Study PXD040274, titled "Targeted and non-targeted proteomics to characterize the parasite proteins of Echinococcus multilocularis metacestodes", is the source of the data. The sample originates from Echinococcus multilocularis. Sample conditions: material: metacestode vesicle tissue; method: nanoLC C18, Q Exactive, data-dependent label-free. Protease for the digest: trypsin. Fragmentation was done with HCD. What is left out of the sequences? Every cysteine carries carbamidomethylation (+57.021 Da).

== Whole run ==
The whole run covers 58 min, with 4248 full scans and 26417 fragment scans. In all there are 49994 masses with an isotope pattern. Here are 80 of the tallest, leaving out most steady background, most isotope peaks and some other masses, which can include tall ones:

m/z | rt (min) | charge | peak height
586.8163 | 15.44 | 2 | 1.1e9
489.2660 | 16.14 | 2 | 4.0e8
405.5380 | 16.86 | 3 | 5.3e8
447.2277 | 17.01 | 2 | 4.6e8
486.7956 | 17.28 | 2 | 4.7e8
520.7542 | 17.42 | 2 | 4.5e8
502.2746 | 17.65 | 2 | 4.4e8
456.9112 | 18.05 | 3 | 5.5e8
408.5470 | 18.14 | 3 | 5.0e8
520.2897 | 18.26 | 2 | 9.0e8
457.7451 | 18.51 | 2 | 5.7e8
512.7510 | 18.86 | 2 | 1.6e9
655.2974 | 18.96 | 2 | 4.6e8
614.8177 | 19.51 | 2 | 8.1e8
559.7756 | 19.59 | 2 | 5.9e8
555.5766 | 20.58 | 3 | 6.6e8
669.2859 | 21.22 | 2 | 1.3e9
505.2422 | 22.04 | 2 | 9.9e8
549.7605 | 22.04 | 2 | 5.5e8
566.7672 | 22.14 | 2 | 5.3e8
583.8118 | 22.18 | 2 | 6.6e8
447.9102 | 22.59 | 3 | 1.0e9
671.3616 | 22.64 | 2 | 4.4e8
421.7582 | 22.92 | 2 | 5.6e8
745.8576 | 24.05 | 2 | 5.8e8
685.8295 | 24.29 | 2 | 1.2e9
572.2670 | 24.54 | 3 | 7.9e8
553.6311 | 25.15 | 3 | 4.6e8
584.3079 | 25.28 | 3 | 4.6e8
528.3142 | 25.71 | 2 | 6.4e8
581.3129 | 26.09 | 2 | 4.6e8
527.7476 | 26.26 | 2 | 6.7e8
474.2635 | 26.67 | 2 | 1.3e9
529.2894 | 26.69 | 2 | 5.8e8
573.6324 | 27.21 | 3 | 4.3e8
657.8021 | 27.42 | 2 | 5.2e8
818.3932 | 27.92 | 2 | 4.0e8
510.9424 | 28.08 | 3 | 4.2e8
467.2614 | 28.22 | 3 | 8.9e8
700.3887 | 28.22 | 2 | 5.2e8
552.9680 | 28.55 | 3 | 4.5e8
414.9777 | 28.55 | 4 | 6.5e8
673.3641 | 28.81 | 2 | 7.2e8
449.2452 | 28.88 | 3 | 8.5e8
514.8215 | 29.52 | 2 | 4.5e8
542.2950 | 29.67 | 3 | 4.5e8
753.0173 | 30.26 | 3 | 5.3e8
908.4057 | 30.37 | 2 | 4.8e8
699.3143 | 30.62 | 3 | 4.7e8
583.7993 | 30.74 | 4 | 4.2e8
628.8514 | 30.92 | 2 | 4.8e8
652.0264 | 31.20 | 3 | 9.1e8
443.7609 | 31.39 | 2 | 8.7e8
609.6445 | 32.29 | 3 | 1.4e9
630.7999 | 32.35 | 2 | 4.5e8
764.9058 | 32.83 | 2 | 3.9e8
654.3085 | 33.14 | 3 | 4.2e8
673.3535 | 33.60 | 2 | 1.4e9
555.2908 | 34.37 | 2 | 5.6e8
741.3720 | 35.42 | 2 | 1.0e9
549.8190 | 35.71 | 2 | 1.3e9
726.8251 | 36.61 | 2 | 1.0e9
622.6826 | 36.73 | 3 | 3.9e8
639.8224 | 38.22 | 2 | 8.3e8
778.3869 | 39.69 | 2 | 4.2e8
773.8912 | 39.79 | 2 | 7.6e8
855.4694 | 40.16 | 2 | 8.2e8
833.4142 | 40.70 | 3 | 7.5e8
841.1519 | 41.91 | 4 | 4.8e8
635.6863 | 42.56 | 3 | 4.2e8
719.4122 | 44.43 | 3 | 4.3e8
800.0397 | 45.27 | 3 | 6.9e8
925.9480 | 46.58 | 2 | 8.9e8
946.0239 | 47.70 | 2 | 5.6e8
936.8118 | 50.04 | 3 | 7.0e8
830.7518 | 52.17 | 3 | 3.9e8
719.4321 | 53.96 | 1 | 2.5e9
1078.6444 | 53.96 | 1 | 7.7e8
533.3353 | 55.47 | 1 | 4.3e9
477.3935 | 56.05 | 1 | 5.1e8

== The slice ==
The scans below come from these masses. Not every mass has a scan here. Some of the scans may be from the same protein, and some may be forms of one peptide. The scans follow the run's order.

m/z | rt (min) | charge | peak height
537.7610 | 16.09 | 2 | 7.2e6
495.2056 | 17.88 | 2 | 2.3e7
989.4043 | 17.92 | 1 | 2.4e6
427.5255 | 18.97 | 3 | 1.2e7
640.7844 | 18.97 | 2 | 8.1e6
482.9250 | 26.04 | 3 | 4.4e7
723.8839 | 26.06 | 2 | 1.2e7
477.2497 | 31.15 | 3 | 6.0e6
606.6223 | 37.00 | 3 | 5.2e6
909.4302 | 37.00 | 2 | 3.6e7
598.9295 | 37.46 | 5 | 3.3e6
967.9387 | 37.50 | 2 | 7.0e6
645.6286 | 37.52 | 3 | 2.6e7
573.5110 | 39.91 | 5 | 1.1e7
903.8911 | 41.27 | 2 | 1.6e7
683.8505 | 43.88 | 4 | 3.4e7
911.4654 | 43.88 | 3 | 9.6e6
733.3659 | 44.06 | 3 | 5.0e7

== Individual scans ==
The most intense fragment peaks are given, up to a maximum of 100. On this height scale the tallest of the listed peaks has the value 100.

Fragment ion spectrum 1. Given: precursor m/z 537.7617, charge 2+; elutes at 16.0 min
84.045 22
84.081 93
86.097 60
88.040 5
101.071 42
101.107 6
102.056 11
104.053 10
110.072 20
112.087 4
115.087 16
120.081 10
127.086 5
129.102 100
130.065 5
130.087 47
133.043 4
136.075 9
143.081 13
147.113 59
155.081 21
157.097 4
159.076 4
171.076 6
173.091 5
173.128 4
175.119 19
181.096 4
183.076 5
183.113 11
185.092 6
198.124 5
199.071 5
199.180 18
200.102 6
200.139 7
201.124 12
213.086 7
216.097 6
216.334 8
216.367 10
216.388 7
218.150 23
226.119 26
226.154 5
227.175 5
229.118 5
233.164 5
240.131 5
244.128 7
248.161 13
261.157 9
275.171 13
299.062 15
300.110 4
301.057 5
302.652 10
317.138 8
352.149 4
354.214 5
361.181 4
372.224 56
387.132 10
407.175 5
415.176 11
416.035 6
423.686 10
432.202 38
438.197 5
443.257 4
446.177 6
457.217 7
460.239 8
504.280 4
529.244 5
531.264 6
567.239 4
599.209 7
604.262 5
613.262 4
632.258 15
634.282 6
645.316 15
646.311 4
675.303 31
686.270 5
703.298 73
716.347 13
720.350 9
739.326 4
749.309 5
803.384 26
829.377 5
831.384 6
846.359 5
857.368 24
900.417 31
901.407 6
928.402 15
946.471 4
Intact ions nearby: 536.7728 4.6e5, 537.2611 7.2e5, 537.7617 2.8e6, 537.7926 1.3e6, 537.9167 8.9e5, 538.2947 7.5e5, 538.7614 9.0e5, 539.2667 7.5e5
Peak assignments:
mz,ion
147.11,y1 +K
218.15,y2 +A
275.17,y3 +G
372.22,y4 +P
443.26,y5 +A
317.14,b2 +CR
446.18,b3 +E
632.26,b4 +W
703.30,b5 +A
352.15,b5^2+
857.37,b7 +PG
928.40,b8 +A
129.10,y1-H2O
130.09,y1-NH3
200.14,y2-H2O
201.12,y2-NH3
354.21,y4-H2O
300.11,b2-NH3
686.27,b5-NH3
133.04,a1
604.26,a4
675.30,a5
829.38,a7
529.24,p-NH3^2+
226.12,internal APG
84.05,imm(E-H2O)
84.08,imm(K-NH3)
101.11,imm(K)
102.06,imm(E)
112.09,imm(R-NH3)
Best match: CREWAPGAK
ID confidence: very high, 99%
Close rivals: n/a
Source protein: 1,4-alpha-glucan branching enzyme (EmuJ_000239850, A0A087W1Q2)

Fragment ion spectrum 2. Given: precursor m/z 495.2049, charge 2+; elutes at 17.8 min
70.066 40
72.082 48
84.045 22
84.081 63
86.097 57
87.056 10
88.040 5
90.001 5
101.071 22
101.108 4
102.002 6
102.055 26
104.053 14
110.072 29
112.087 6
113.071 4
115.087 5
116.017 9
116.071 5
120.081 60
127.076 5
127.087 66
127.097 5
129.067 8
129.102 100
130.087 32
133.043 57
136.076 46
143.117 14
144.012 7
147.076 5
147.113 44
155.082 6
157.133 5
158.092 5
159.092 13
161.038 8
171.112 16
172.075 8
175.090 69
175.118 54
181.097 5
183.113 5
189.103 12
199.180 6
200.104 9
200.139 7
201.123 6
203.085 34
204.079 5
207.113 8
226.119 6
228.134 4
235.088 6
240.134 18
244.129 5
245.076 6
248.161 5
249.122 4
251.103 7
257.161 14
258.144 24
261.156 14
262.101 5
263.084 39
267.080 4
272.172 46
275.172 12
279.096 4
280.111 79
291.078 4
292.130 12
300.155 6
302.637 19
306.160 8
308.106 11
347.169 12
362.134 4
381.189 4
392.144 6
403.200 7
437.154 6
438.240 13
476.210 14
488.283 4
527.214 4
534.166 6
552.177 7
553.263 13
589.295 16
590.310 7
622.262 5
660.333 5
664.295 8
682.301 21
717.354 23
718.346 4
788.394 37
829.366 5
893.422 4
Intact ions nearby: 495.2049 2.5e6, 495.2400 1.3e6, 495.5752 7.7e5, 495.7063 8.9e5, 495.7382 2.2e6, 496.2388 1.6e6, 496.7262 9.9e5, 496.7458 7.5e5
Peak assignments:
mz,ion
147.11,y1 +K
275.17,y2 +Q
438.24,y3 +Y
553.26,y4 +D
682.30,y5 +E
829.37,y6 +F
308.11,b2 +CF
437.15,b3 +E
552.18,b4 +D
129.10,y1-H2O
130.09,y1-NH3
257.16,y2-H2O
258.14,y2-NH3
664.30,y5-H2O
534.17,b4-H2O
133.04,a1
280.11,a2
392.14,internal FED
84.05,imm(E-H2O)
84.08,imm(K-NH3)
88.04,imm(D)
101.07,imm(Q)
101.11,imm(K)
102.06,imm(E)
120.08,imm(F)
136.08,imm(Y)
Best match: CFEDYQK
ID confidence: very high, 99%
Close rivals: n/a
Source protein: 1,4-alpha-glucan branching enzyme (EmuJ_000239850, A0A087W1Q2)
Probably co-isolated: AMAGAIEGDR [z=2] - y1 175.12, b2 203.09, y3 347.17, y4 476.21, y5 589.30, y6 660.33, y7 717.35, y8 788.39

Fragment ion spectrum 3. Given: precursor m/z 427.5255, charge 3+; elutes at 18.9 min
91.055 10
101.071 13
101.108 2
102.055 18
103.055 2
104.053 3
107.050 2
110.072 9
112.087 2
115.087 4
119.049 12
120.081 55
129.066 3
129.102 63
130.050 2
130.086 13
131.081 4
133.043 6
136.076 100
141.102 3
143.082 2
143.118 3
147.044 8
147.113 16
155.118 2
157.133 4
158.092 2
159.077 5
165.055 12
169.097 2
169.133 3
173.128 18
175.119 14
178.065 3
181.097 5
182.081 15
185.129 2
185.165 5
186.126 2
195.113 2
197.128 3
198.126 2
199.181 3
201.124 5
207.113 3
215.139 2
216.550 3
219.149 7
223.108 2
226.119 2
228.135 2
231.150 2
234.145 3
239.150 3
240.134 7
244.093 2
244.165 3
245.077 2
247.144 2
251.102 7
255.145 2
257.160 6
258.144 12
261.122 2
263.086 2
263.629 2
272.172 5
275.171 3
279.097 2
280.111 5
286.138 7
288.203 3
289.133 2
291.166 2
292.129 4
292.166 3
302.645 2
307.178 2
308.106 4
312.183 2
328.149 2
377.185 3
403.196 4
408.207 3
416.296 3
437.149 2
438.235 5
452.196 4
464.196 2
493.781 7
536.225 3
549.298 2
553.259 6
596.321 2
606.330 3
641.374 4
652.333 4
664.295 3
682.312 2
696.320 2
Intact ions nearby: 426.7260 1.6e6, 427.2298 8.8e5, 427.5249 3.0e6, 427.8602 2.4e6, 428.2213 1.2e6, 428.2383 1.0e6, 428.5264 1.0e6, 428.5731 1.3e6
Relative to scan 2, this peptide measures about 291.16 Da heavier. The peaks in common include that scan's y1, y2, y3 and y4.
Peak assignments:
mz,ion
147.11,y1 +K
275.17,y2 +Q
438.24,y3 +Y
553.26,y4 +D
292.17,b2 +YK
452.20,b3 +C
129.10,y1-H2O
130.09,y1-NH3
257.16,y2-H2O
258.14,y2-NH3
664.30,y5-H2O
437.15,internal CFE
101.07,imm(Q)
101.11,imm(K)
102.06,imm(E)
120.08,imm(F)
133.04,imm(C(cam))
136.08,imm(Y)
Best match: YKCFEDYQK
ID confidence: very high, 99%
Close rivals: n/a
Source protein: 1,4-alpha-glucan branching enzyme (EmuJ_000239850, A0A087W1Q2)

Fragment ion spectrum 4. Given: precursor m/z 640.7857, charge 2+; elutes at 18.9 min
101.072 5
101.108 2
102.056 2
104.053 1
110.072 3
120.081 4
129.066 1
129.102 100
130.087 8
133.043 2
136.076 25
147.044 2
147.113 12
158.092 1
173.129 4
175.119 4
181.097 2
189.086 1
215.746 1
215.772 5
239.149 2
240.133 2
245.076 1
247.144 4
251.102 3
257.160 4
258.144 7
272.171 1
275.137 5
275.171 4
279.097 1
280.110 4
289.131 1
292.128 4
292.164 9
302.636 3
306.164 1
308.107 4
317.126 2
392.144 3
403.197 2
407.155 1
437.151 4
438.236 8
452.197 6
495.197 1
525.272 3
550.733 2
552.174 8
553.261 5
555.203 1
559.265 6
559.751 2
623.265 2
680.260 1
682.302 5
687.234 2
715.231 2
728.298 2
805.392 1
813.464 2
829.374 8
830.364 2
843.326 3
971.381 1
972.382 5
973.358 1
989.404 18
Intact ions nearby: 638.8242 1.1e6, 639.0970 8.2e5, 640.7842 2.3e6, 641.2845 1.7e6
Same neutral mass as scan 3, in a different charge state and at about the same time. Recurring here: scan 3's b2, b3, y1, y2, y3 and y4.
Peak assignments:
mz,ion
147.11,y1 +K
275.17,y2 +Q
438.24,y3 +Y
553.26,y4 +D
682.30,y5 +E
829.37,y6 +F
989.40,y7 +C
495.20,y7^2+
292.16,b2 +YK
452.20,b3 +C
728.30,b5 +FE
843.33,b6 +D
129.10,y1-H2O
130.09,y1-NH3
257.16,y2-H2O
258.14,y2-NH3
971.38,y7-H2O
972.38,y7-NH3
550.73,y8-NH3^2+
275.14,b2-NH3
392.14,internal FED
407.16,internal DYQ
437.15,internal CFE
552.17,internal CFED
101.07,imm(Q)
101.11,imm(K)
102.06,imm(E)
120.08,imm(F)
133.04,imm(C(cam))
136.08,imm(Y)
Best match: YKCFEDYQK
ID confidence: very high, 99%
Close rivals: n/a
Source protein: 1,4-alpha-glucan branching enzyme (EmuJ_000239850, A0A087W1Q2)

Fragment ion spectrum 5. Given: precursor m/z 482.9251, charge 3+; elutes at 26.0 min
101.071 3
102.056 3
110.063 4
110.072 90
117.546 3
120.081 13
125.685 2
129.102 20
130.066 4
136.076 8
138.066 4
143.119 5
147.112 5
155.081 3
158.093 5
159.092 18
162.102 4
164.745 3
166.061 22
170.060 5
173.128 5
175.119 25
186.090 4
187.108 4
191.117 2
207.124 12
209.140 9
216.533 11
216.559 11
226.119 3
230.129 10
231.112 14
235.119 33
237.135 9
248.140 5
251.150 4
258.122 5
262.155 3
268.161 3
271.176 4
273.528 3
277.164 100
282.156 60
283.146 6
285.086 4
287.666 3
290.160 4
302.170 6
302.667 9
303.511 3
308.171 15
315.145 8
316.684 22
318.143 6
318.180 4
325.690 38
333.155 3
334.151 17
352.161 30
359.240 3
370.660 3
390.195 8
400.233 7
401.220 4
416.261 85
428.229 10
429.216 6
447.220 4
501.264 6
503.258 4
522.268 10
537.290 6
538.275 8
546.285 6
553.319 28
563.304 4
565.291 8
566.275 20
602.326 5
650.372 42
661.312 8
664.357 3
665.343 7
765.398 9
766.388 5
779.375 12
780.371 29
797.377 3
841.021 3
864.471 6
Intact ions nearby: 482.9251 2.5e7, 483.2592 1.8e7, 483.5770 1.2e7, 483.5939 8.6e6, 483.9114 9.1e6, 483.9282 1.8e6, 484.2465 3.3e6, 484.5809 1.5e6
Peak assignments:
mz,ion
175.12,y1 +R
359.24,y3 +AI
416.26,y4 +G
553.32,y5 +H
277.16,y5^2+
650.37,y6 +P
325.69,y6^2+
765.40,y7 +D
864.47,y8 +V
501.26,y9^2+ +H
333.16,b3 +QFG
158.09,y1-NH3
271.18,y2-NH3
258.12,b2-H2O
315.15,b3-H2O
428.23,b4-H2O
429.22,b4-NH3
565.29,b5-H2O
566.28,b5-NH3
283.15,b5-H2O^2+
664.36,b6-H2O
665.34,b6-NH3
779.38,b7-H2O
780.37,b7-NH3
390.20,b7-H2O^2+
101.07,a1
248.14,a2
207.12,internal PH-CO
209.14,internal HV-CO
235.12,internal PH
237.14,internal HV
251.15,internal IH
308.17,internal GIH
318.18,internal FGI
352.16,internal HVD
110.07,imm(H)
120.08,imm(F)
Best match: QFGIHVDPHGAIR
ID confidence: very high, 99%
Close rivals: n/a
Source protein: 1,4-alpha-glucan branching enzyme (EmuJ_000239850, A0A087W1Q2)
Probably co-isolated: GKGPYVWDVEGNK [z=3] - y1 147.11, y4 447.22, b5 503.26, y5 546.29, b6 602.33, y6 661.31

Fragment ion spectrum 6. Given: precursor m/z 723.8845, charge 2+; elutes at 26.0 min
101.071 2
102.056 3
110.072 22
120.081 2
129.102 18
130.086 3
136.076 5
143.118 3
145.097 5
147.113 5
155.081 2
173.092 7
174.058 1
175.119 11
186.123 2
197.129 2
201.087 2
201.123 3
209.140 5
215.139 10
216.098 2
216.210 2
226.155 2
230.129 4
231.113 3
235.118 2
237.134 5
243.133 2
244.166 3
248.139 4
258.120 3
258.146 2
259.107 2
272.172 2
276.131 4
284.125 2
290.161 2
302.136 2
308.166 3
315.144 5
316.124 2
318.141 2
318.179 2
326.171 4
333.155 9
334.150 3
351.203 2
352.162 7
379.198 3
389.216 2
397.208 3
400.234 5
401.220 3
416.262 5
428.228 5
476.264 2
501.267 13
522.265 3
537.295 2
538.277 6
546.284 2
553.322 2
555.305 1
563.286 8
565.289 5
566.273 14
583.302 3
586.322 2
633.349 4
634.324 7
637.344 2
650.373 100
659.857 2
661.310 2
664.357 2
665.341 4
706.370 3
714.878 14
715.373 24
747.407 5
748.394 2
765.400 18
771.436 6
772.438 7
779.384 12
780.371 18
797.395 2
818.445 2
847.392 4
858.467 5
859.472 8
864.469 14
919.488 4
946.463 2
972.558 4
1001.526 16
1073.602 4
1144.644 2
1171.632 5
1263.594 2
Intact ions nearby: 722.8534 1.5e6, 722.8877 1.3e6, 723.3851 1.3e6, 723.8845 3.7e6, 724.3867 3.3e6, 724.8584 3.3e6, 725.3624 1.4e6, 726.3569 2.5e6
The same neutral mass as scan 5, at another charge and at about the same time. Recurring here: that scan's b3, y1, y4, y5, y6, y7, y8 and y9^2+.
Peak assignments:
mz,ion
175.12,y1 +R
416.26,y4 +GAI
553.32,y5 +H
650.37,y6 +P
765.40,y7 +D
864.47,y8 +V
1001.53,y9 +H
501.27,y9^2+
1171.63,y11 +GI
586.32,y11^2+
659.86,y12^2+ +F
276.13,b2 +QF
333.16,b3 +G
583.30,b5 +IH
797.40,b7 +VD
633.35,y6-NH3
259.11,b2-NH3
315.14,b3-H2O
428.23,b4-H2O
565.29,b5-H2O
566.27,b5-NH3
664.36,b6-H2O
665.34,b6-NH3
779.38,b7-H2O
780.37,b7-NH3
101.07,a1
248.14,a2
555.31,a5
714.88,p-H2O^2+
715.37,p-NH3^2+
209.14,internal HV-CO
235.12,internal PH
237.13,internal HV
352.16,internal HVD
476.26,internal PHGAI
110.07,imm(H)
120.08,imm(F)
Best match: QFGIHVDPHGAIR
ID confidence: very high, 99%
Close rivals: n/a
Source protein: 1,4-alpha-glucan branching enzyme (EmuJ_000239850, A0A087W1Q2)
Probably co-isolated: GKGPYVWDVEGNK [z=2] - y1 147.11, b2 186.12, y3 318.18, y5 546.28, y7 847.39, y8 946.46, y11 1263.59

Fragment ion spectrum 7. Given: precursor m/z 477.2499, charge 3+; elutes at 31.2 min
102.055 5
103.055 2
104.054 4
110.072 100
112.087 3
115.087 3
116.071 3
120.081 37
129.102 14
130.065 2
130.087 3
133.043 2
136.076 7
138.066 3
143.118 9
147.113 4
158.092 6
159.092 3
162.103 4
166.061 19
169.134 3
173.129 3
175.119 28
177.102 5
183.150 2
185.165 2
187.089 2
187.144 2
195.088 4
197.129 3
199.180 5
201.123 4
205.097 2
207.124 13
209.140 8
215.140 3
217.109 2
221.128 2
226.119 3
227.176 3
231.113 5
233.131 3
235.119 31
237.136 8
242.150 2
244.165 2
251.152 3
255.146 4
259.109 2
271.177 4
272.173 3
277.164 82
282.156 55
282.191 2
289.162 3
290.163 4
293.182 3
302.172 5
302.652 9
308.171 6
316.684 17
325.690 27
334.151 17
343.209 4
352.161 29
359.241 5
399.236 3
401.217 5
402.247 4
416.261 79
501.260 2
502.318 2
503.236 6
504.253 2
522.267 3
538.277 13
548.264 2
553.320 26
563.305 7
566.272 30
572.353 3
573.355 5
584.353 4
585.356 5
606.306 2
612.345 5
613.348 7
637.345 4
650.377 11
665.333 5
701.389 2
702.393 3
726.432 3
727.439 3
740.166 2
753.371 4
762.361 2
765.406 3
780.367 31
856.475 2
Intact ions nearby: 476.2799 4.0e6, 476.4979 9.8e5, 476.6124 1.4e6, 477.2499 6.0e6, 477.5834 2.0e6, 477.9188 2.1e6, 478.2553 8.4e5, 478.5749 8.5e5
Against scan 5, the neutral mass is about 17.03 Da lighter. Recurring here: scan 5's y1, y3, y4, y5, y5^2+, y6, y6^2+ and y7.
Peak assignments:
mz,ion
175.12,y1 +R
359.24,y3 +AI
416.26,y4 +G
553.32,y5 +H
277.16,y5^2+
650.38,y6 +P
325.69,y6^2+
765.41,y7 +D
259.11,b2 +[Gln->pyro-Glu]-QF
566.27,b5 +GIH
780.37,b7 +VD
158.09,y1-NH3
271.18,y2-NH3
399.24,y4-NH3
548.26,b5-H2O
762.36,b7-H2O
231.11,a2
538.28,a5
177.10,internal FG-CO
195.09,internal HG
205.10,internal FG
207.12,internal PH-CO
209.14,internal HV-CO
235.12,internal PH
237.14,internal HV
242.15,internal GAI
251.15,internal IH
308.17,internal GIH
352.16,internal HVD
110.07,imm(H)
112.09,imm(R-NH3)
120.08,imm(F)
Best match: [Gln->pyro-Glu]-QFGIHVDPHGAIR
ID confidence: very high, 99%
Close rivals: n/a
Source protein: 1,4-alpha-glucan branching enzyme (EmuJ_000239850, A0A087W1Q2)
Probably co-isolated: AIRDGVIEAVINR [z=3] - y2 289.16, y3 402.25, y5 572.35, b6 612.35, y6 701.39

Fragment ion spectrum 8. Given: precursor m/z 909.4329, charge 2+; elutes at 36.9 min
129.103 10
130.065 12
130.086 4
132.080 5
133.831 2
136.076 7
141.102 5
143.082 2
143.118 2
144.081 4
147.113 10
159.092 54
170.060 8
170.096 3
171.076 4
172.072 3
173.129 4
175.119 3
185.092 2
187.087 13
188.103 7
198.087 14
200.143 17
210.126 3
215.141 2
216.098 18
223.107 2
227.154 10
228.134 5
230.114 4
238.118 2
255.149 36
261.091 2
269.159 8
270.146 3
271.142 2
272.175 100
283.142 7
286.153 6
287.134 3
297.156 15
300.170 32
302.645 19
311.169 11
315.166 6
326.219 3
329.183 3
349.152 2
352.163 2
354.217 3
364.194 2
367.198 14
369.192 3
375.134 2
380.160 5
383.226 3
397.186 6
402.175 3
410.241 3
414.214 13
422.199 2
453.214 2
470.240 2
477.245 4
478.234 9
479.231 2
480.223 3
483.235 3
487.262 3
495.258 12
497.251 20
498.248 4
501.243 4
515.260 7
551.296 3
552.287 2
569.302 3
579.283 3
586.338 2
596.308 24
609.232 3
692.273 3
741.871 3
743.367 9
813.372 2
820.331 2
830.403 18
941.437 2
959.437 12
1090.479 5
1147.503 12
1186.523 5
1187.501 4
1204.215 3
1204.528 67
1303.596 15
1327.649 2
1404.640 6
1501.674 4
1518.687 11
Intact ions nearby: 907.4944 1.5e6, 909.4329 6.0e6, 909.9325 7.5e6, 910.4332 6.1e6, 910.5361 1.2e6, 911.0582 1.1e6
Peak assignments:
mz,ion
147.11,y1 +K
367.20,y3 +GY
495.26,y4 +Q
596.31,y5 +T
743.37,y6 +F
830.40,y7 +S
959.44,y8 +E
480.22,y8^2+
1090.48,y9 +M
1147.50,y10 +G
1204.53,y11 +G
1303.60,y12 +V
1404.64,y13 +T
1518.69,y14 +N
300.17,b2 +WI
414.21,b3 +N
515.26,b4 +T
129.10,y1-H2O
130.09,y1-NH3
477.25,y4-H2O
478.23,y4-NH3
579.28,y5-NH3
813.37,y7-NH3
941.44,y8-H2O
1186.52,y11-H2O
1187.50,y11-NH3
1501.67,y14-NH3
397.19,b3-NH3
497.25,b4-H2O
272.18,a2
487.26,a4
188.10,internal NT-CO
198.09,internal NT-H2O
216.10,internal NT
228.13,internal IN
230.11,internal TQ
261.09,internal ME
287.13,internal TQG
297.16,internal NTV-H2O
311.17,internal INT-H2O
315.17,internal NTV
329.18,internal INT
349.15,internal QGY
375.13,internal GGME
136.08,imm(Y)
159.09,imm(W)
Best match: WINTVGGMESFTQGYK
ID confidence: very high, 99%
Close rivals: n/a
Source protein: 1,4-alpha-glucan branching enzyme (EmuJ_000239850, A0A087W1Q2)

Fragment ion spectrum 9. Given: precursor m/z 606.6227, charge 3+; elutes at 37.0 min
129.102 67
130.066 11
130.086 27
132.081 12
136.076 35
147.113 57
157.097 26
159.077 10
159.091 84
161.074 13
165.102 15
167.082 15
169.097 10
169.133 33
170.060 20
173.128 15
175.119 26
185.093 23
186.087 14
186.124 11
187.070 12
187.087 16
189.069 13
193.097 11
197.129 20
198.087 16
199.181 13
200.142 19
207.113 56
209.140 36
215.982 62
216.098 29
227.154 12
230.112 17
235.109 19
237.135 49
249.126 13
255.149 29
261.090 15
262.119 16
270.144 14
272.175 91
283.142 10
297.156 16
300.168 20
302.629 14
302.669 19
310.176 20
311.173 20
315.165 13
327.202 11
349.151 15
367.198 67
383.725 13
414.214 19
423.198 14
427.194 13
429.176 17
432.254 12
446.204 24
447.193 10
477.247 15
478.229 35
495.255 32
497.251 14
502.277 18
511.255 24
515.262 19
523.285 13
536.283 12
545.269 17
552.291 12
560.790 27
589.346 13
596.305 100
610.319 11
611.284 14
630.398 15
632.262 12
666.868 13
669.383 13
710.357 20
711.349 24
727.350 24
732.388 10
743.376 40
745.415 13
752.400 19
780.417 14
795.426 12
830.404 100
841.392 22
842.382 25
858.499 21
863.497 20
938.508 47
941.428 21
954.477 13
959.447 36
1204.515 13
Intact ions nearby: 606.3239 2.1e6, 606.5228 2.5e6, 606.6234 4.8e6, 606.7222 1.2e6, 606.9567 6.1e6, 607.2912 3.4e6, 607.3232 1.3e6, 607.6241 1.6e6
Same neutral mass as scan 8, at another charge and at about the same time. The peaks in common include scan 8's b4, y1, y3, y4, y5, y6, y7 and y8.
Peak assignments:
mz,ion
147.11,y1 +K
310.18,y2 +Y
367.20,y3 +G
495.26,y4 +Q
596.31,y5 +T
743.38,y6 +F
830.40,y7 +S
959.45,y8 +E
300.17,b2 +WI
414.21,b3 +N
515.26,b4 +T
129.10,y1-H2O
130.09,y1-NH3
477.25,y4-H2O
478.23,y4-NH3
941.43,y8-H2O
497.25,b4-H2O
710.36,b7-H2O
711.35,b7-NH3
842.38,b8-NH3
272.18,a2
297.16,internal NTV-H2O
315.17,internal NTV
349.15,internal QGY
136.08,imm(Y)
159.09,imm(W)
Best match: WINTVGGMESFTQGYK
ID confidence: very high, 99%
Close rivals: n/a
Source protein: 1,4-alpha-glucan branching enzyme (EmuJ_000239850, A0A087W1Q2)

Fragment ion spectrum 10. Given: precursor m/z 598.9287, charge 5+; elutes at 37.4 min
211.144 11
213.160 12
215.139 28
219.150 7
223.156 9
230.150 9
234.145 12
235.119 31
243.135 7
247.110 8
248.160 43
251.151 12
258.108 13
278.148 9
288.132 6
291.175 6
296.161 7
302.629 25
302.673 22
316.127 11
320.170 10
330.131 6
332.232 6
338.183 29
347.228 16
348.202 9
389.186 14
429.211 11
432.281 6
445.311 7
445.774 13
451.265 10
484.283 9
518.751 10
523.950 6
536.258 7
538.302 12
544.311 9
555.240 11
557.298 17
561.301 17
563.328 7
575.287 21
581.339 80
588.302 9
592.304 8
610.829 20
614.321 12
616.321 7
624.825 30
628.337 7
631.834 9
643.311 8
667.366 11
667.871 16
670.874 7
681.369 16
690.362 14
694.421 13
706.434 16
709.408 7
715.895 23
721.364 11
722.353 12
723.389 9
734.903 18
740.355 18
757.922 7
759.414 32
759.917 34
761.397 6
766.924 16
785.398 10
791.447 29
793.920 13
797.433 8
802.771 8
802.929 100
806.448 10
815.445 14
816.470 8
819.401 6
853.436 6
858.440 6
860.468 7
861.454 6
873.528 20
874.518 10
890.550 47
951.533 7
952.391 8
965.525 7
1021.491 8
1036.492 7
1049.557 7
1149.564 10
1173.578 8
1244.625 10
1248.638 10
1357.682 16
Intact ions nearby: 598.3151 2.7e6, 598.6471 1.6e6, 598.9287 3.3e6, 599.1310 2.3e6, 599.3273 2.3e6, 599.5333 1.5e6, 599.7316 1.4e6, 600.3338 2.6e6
Peak assignments:
mz,ion
234.15,y2 +SK
347.23,y3 +L
484.28,y4 +H
581.34,y5 +P
291.18,y5^2+
694.42,y6 +I
890.55,y8 +PV
445.77,y8^2+
667.87,y13^2+
766.92,y15^2+ +PT
815.45,y16^2+ +P
389.19,b3 +KME
536.26,b4 +F
721.36,b6 +GK
1036.49,b8 +WE
518.75,b8^2+
1149.56,b9 +L
575.29,b9^2+
1248.64,b10 +V
624.83,b10^2+
681.37,b11^2+ +I
563.33,y5-H2O
873.53,y8-NH3
757.92,y15-H2O^2+
806.45,y16-H2O^2+
288.13,b5-H2O^2+
616.32,b10-NH3^2+
278.15,internal PPT-H2O
296.16,internal PPT
320.17,internal HLS-H2O
338.18,internal HLS
348.20,internal IPH
429.21,internal WEL
555.24,internal PPTSGD
Best match: KMEFGKWELVIPPTSGDGKPVIPHLSK
ID confidence: very high, 99%
Close rivals: n/a
Source protein: 1,4-alpha-glucan branching enzyme (EmuJ_000239850, A0A087W1Q2)

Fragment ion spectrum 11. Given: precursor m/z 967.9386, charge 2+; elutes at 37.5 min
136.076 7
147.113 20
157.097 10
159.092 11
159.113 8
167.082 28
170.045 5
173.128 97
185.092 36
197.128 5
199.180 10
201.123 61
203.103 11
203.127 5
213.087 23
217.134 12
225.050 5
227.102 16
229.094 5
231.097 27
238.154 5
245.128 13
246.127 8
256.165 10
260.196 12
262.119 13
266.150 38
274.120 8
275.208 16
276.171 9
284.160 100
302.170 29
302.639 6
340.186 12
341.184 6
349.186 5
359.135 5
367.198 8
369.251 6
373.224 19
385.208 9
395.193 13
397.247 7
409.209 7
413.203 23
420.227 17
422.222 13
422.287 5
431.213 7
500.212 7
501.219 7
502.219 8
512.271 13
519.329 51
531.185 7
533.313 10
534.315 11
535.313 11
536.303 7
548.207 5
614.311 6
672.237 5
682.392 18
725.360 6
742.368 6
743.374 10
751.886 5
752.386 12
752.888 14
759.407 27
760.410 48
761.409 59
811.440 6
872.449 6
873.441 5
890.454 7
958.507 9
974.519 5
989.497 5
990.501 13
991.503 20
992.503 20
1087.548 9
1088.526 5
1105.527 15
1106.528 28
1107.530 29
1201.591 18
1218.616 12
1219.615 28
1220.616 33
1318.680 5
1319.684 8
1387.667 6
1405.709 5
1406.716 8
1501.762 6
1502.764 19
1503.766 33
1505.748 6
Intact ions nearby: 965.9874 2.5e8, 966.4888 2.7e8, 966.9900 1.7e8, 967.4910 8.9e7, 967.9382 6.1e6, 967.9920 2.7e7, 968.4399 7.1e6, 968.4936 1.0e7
Peak assignments:
mz,ion
147.11,y1 +K
275.21,y2 +K
519.33,y4 +PF
682.39,y5 +Y
811.44,y6 +E
958.51,y7 +F
1087.55,y8 +E
1201.59,y9 +N
1387.67,y10 +W
548.21,b5
531.19,b5-NH3
136.08,imm(Y)
159.09,imm(W)
Best match: GDFNNWNEFEYPFKK
ID confidence: high, 90%
Close rivals: n/a
Source protein: 1,4-alpha-glucan branching enzyme (EmuJ_000239850, A0A087W1Q2)

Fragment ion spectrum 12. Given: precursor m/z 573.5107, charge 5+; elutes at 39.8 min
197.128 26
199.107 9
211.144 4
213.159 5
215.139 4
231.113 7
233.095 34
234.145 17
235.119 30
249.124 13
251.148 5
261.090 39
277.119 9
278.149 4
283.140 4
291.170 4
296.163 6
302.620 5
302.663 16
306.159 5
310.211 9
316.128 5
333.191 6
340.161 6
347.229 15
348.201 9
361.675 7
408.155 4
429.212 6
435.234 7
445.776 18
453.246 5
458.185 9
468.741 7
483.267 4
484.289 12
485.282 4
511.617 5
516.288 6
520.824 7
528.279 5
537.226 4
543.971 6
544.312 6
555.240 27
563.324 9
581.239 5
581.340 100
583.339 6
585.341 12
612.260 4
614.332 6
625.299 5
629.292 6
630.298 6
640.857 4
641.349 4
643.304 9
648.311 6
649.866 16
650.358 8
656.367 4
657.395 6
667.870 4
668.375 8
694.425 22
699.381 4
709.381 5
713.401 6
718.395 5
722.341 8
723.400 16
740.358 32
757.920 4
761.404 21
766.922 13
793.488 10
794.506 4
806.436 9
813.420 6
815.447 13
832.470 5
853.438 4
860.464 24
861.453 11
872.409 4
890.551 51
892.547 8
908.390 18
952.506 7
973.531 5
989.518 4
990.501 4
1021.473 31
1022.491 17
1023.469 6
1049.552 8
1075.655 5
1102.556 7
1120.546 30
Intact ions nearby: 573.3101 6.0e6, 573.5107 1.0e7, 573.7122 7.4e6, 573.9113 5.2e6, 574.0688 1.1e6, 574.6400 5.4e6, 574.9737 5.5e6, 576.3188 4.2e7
Peak assignments:
mz,ion
234.15,y2 +SK
347.23,y3 +L
484.29,y4 +H
581.34,y5 +P
291.17,y5^2+
694.43,y6 +I
793.49,y7 +V
890.55,y8 +P
445.78,y8^2+
1075.66,y10 +GK
667.87,y13^2+ +SGD
718.40,y14^2+ +T
766.92,y15^2+ +P
511.62,y15^3+
815.45,y16^2+ +P
543.97,y16^3+
261.09,b2 +ME
408.16,b3 +F
908.39,b7
1021.47,b8 +L
1120.55,b9 +V
761.40,b21^3+
563.32,y5-H2O
709.38,y14-H2O^2+
757.92,y15-H2O^2+
806.44,y16-H2O^2+
1102.56,b9-H2O
233.10,a2
197.13,internal PV
199.11,internal PT
211.14,internal IP
213.16,internal LV
235.12,internal PH
249.12,internal EF-CO
251.15,internal HL
277.12,internal EF
310.21,internal VIP
316.13,internal WE
333.19,internal FGK
348.20,internal IPH
429.21,internal WEL
435.23,internal PHLS
458.19,internal PTSGD
528.28,internal WELV
555.24,internal PPTSGD
668.38,y13^2+ iso1
Best match: MEFGKWELVIPPTSGDGKPVIPHLSK selected as M+1
ID confidence: very high, 99%
Close rivals: n/a
Source protein: 1,4-alpha-glucan branching enzyme (EmuJ_000239850, A0A087W1Q2)

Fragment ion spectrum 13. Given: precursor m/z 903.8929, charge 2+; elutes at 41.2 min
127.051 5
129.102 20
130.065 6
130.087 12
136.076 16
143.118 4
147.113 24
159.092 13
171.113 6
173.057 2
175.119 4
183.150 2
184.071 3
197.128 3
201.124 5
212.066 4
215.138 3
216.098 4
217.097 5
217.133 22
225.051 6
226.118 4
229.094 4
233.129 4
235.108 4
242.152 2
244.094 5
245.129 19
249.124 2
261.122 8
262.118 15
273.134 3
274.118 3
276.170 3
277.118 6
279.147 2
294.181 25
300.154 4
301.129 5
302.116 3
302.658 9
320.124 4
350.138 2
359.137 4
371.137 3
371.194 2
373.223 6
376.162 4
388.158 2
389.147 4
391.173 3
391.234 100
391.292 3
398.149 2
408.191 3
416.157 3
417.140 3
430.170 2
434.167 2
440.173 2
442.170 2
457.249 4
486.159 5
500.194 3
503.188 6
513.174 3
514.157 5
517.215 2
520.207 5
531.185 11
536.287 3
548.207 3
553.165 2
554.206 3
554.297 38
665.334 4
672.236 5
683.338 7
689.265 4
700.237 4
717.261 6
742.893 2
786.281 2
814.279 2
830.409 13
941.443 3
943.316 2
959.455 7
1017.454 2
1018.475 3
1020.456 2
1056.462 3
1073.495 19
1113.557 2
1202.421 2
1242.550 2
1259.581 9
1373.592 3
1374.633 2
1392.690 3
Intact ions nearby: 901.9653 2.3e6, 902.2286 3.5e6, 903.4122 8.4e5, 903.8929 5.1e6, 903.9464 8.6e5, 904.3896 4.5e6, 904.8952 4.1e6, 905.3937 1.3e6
Relative to scan 11, this peptide measures about 128.09 Da lighter. Recurring here: that scan's b5 and y1. Moved by the same mass: that scan's y4 to 391.23 (y3 here), y5 to 554.30 (y4 here), y6 to 683.34 (y5 here), y7 to 830.41 (y6 here), y8 to 959.46 (y7 here).
Peak assignments:
mz,ion
147.11,y1 +K
294.18,y2 +F
391.23,y3 +P
554.30,y4 +Y
683.34,y5 +E
830.41,y6 +F
959.46,y7 +E
1073.50,y8 +N
1259.58,y9 +W
173.06,b2 +GD
320.12,b3 +F
434.17,b4 +N
548.21,b5 +N
129.10,y1-H2O
130.09,y1-NH3
276.17,y2-H2O
373.22,y3-H2O
536.29,y4-H2O
665.33,y5-H2O
941.44,y7-H2O
1056.46,y8-NH3
1242.55,y9-NH3
302.12,b3-H2O
416.16,b4-H2O
417.14,b4-NH3
531.19,b5-NH3
717.26,b6-NH3
216.10,internal NE-CO
217.13,internal PF-CO
229.09,internal NN
233.13,internal YP-CO
244.09,internal NE
245.13,internal PF
249.12,internal EF-CO
261.12,internal YP
262.12,internal FN
273.13,internal NW-CO
277.12,internal EF
301.13,internal NW
376.16,internal FNN
408.19,internal YPF
430.17,internal WNE
520.21,internal NEFE
136.08,imm(Y)
159.09,imm(W)
Best match: GDFNNWNEFEYPFK
ID confidence: very high, 99%
Close rivals: n/a
Source protein: 1,4-alpha-glucan branching enzyme (EmuJ_000239850, A0A087W1Q2)

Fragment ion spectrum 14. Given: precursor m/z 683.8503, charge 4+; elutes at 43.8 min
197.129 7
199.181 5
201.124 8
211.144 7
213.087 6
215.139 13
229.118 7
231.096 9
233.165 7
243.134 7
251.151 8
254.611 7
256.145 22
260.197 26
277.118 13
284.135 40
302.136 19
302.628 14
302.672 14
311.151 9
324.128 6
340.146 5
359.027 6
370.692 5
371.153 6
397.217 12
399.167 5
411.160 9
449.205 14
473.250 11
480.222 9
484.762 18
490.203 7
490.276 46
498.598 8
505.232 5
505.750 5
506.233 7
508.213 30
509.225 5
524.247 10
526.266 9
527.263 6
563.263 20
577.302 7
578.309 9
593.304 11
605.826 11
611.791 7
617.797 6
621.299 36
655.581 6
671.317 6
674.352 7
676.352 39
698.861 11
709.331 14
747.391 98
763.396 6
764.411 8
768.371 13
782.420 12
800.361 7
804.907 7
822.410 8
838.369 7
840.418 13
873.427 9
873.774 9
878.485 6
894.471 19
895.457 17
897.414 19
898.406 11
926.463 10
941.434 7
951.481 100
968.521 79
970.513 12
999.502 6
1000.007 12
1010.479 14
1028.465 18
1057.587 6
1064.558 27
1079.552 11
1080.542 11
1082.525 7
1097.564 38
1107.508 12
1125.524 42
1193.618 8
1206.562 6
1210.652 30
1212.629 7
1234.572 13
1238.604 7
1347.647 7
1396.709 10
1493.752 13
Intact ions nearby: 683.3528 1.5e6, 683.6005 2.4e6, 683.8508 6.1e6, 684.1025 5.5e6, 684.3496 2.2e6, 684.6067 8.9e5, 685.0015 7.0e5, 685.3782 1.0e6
Peak assignments:
mz,ion
260.20,y2 +IK
968.52,y7
484.76,y7^2+
1097.56,y8 +E
1210.65,y9 +L
605.83,y9^2+
1396.71,y10 +W
698.86,y10^2+
1493.75,y11 +P
747.39,y11^2+
498.60,y11^3+
804.91,y12^2+ +D
999.50,y15^2+ +FEL
873.43,y21^3+
211.14,b2 +IP
621.30,b6
311.15,b6^2+
1010.48,b9 +LFE
505.75,b9^2+
1238.60,b11 +LD
951.48,y7-NH3
1079.55,y8-H2O
1080.54,y8-NH3
1193.62,y9-NH3
593.30,a6
324.13,internal GEH
371.15,internal PSGE
399.17,internal DPW
411.16,internal SGEH
505.23,internal FELD
508.21,internal PSGEH
526.27,internal PWLE
527.26,internal EHLF
709.33,internal PYRYE
822.41,internal PYRYEI
506.23,internal FELD iso1
1000.01,y15^2+ iso1
Best match: IPSGEHLFELDPWLEPYRYEIK selected as M+1
ID confidence: very high, 99%
Close rivals: n/a
Source protein: 1,4-alpha-glucan branching enzyme (EmuJ_000239850, A0A087W1Q2)

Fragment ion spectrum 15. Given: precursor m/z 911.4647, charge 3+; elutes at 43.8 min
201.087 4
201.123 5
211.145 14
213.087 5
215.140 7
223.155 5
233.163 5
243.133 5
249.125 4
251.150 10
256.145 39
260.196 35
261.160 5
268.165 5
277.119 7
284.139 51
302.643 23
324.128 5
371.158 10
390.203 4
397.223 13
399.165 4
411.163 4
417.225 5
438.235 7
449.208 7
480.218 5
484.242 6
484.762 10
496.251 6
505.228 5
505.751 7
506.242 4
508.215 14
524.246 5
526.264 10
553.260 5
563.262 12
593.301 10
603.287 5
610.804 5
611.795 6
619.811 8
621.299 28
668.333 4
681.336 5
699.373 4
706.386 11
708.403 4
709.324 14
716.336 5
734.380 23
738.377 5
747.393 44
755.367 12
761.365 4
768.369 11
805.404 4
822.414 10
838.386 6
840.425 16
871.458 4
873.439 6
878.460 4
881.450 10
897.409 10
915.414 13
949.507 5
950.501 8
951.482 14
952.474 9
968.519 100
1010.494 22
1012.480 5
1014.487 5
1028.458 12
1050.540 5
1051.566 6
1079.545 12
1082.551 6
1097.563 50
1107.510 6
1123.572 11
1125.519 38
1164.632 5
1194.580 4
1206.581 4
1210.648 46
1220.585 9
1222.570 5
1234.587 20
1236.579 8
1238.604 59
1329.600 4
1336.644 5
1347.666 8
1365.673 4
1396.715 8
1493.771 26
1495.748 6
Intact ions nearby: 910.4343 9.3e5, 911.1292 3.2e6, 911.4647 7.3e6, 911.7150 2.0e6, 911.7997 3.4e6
Peak assignments:
mz,ion
260.20,y2 +IK
708.40,y5 +RYE
871.46,y6 +Y
968.52,y7 +P
484.76,y7^2+
1097.56,y8 +E
1210.65,y9 +L
1396.72,y10 +W
1493.77,y11 +P
747.39,y11^2+
211.15,b2 +IP
484.24,b5 +SGE
621.30,b6 +H
734.38,b7 +L
881.45,b8 +F
1010.49,b9 +E
505.75,b9^2+
1123.57,b10 +L
1238.60,b11 +D
619.81,b11^2+
668.33,b12^2+ +P
761.37,b13^2+ +W
1012.48,b17^2+
1236.58,b20^2+ +RYE
950.50,y7-H2O
951.48,y7-NH3
1079.55,y8-H2O
738.38,y11-H2O^2+
603.29,b6-H2O
1220.59,b11-H2O
610.80,b11-H2O^2+
873.44,b15-H2O^2+
593.30,a6
706.39,a7
213.09,internal DP
215.14,internal EL-CO
223.16,internal HL-CO
233.16,internal LF-CO
243.13,internal EL
249.13,internal FE-CO
251.15,internal HL
256.15,internal PW-CO
261.16,internal LF
277.12,internal FE
284.14,internal PW
324.13,internal GEH
371.16,internal PSGE
390.20,internal LFE
397.22,internal PWL
399.17,internal DPW
411.16,internal SGEH
417.23,internal PYR
505.23,internal FELD
508.22,internal PSGEH
526.26,internal PWLE
709.32,internal PYRYE
822.41,internal PYRYEI
Best match: IPSGEHLFELDPWLEPYRYEIK selected as M+1
ID confidence: very high, 99%
Close rivals: n/a
Source protein: 1,4-alpha-glucan branching enzyme (EmuJ_000239850, A0A087W1Q2)

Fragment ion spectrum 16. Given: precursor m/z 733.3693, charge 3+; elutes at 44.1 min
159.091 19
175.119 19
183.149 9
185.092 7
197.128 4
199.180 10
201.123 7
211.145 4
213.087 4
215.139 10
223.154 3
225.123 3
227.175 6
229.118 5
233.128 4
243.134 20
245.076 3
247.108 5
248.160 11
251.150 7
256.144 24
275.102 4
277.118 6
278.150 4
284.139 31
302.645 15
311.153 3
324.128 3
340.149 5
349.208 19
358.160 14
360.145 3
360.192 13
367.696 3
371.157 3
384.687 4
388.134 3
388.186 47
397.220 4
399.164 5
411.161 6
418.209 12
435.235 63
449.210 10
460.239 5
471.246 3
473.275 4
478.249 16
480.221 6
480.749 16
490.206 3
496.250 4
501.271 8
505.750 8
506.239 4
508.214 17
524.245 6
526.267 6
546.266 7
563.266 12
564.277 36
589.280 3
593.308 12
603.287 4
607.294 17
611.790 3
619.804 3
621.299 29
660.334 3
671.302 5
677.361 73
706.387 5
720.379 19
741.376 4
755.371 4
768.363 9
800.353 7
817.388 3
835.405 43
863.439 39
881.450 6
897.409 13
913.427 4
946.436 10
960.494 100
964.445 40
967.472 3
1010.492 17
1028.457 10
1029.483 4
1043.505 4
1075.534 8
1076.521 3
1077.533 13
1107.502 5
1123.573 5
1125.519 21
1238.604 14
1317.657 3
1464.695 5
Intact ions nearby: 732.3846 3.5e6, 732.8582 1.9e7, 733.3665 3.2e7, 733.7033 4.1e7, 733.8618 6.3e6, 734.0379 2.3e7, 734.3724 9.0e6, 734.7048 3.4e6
Peak assignments:
mz,ion
175.12,y1 +R
435.24,y3 +PY
564.28,y4 +E
677.36,y5 +L
863.44,y6 +W
960.49,y7 +P
480.75,y7^2+
1317.66,y10 +ELD
211.15,b2 +IP
621.30,b6
311.15,b6^2+
367.70,b7^2+ +L
881.45,b8 +F
1010.49,b9 +E
505.75,b9^2+
1123.57,b10 +L
1238.60,b11 +D
619.80,b11^2+
418.21,y3-NH3
546.27,y4-H2O
660.33,y5-NH3
603.29,b6-H2O
183.15,a2
593.31,a6
185.09,internal PS
201.12,internal LD-CO
213.09,internal DP
215.14,internal EL-CO
223.15,internal HL-CO
225.12,internal EL-H2O
229.12,internal LD
243.13,internal EL
251.15,internal HL
256.14,internal PW-CO
277.12,internal FE
284.14,internal PW
324.13,internal GEH
340.15,internal ELD-H2O
358.16,internal ELD
371.16,internal PSGE
397.22,internal PWL
399.16,internal DPW
411.16,internal SGEH
508.21,internal PSGEH
526.27,internal PWLE
159.09,imm(W)
Best match: IPSGEHLFELDPWLEPYR
ID confidence: very high, 99%
Close rivals: n/a
Source protein: 1,4-alpha-glucan branching enzyme (EmuJ_000239850, A0A087W1Q2)

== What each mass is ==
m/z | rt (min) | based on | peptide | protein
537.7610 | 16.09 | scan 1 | CREWAPGAK | 1,4-alpha-glucan branching enzyme (A0A087W1Q2)
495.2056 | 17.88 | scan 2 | CFEDYQK | 1,4-alpha-glucan branching enzyme (A0A087W1Q2)
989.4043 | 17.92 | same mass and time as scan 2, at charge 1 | CFEDYQK | 1,4-alpha-glucan branching enzyme (A0A087W1Q2)
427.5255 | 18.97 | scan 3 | YKCFEDYQK | 1,4-alpha-glucan branching enzyme (A0A087W1Q2)
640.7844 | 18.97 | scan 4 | YKCFEDYQK | 1,4-alpha-glucan branching enzyme (A0A087W1Q2)
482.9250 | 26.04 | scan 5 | QFGIHVDPHGAIR | 1,4-alpha-glucan branching enzyme (A0A087W1Q2)
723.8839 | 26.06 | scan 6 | QFGIHVDPHGAIR | 1,4-alpha-glucan branching enzyme (A0A087W1Q2)
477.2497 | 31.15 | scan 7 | [Gln->pyro-Glu]-QFGIHVDPHGAIR | 1,4-alpha-glucan branching enzyme (A0A087W1Q2)
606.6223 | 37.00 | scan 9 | WINTVGGMESFTQGYK | 1,4-alpha-glucan branching enzyme (A0A087W1Q2)
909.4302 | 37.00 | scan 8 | WINTVGGMESFTQGYK | 1,4-alpha-glucan branching enzyme (A0A087W1Q2)
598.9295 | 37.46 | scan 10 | KMEFGKWELVIPPTSGDGKPVIPHLSK | 1,4-alpha-glucan branching enzyme (A0A087W1Q2)
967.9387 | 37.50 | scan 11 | GDFNNWNEFEYPFKK | 1,4-alpha-glucan branching enzyme (A0A087W1Q2)
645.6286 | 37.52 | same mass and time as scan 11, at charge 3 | GDFNNWNEFEYPFKK | 1,4-alpha-glucan branching enzyme (A0A087W1Q2)
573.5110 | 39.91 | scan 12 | MEFGKWELVIPPTSGDGKPVIPHLSK selected as M+1 | 1,4-alpha-glucan branching enzyme (A0A087W1Q2)
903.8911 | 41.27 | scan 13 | GDFNNWNEFEYPFK | 1,4-alpha-glucan branching enzyme (A0A087W1Q2)
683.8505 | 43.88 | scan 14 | IPSGEHLFELDPWLEPYRYEIK selected as M+1 | 1,4-alpha-glucan branching enzyme (A0A087W1Q2)
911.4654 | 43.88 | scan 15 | IPSGEHLFELDPWLEPYRYEIK selected as M+1 | 1,4-alpha-glucan branching enzyme (A0A087W1Q2)
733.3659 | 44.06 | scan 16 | IPSGEHLFELDPWLEPYR | 1,4-alpha-glucan branching enzyme (A0A087W1Q2)

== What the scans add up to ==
- Scans 1, 2, 3, 4, 5, 6, 7, 8, 9, 10, 11, 12, 13, 14, 15 and 16: 11 peptides of 1,4-alpha-glucan branching enzyme (EmuJ_000239850, A0A087W1Q2). These scans cover residues 13-34, 37-83 and 89-129 of its 686 residues.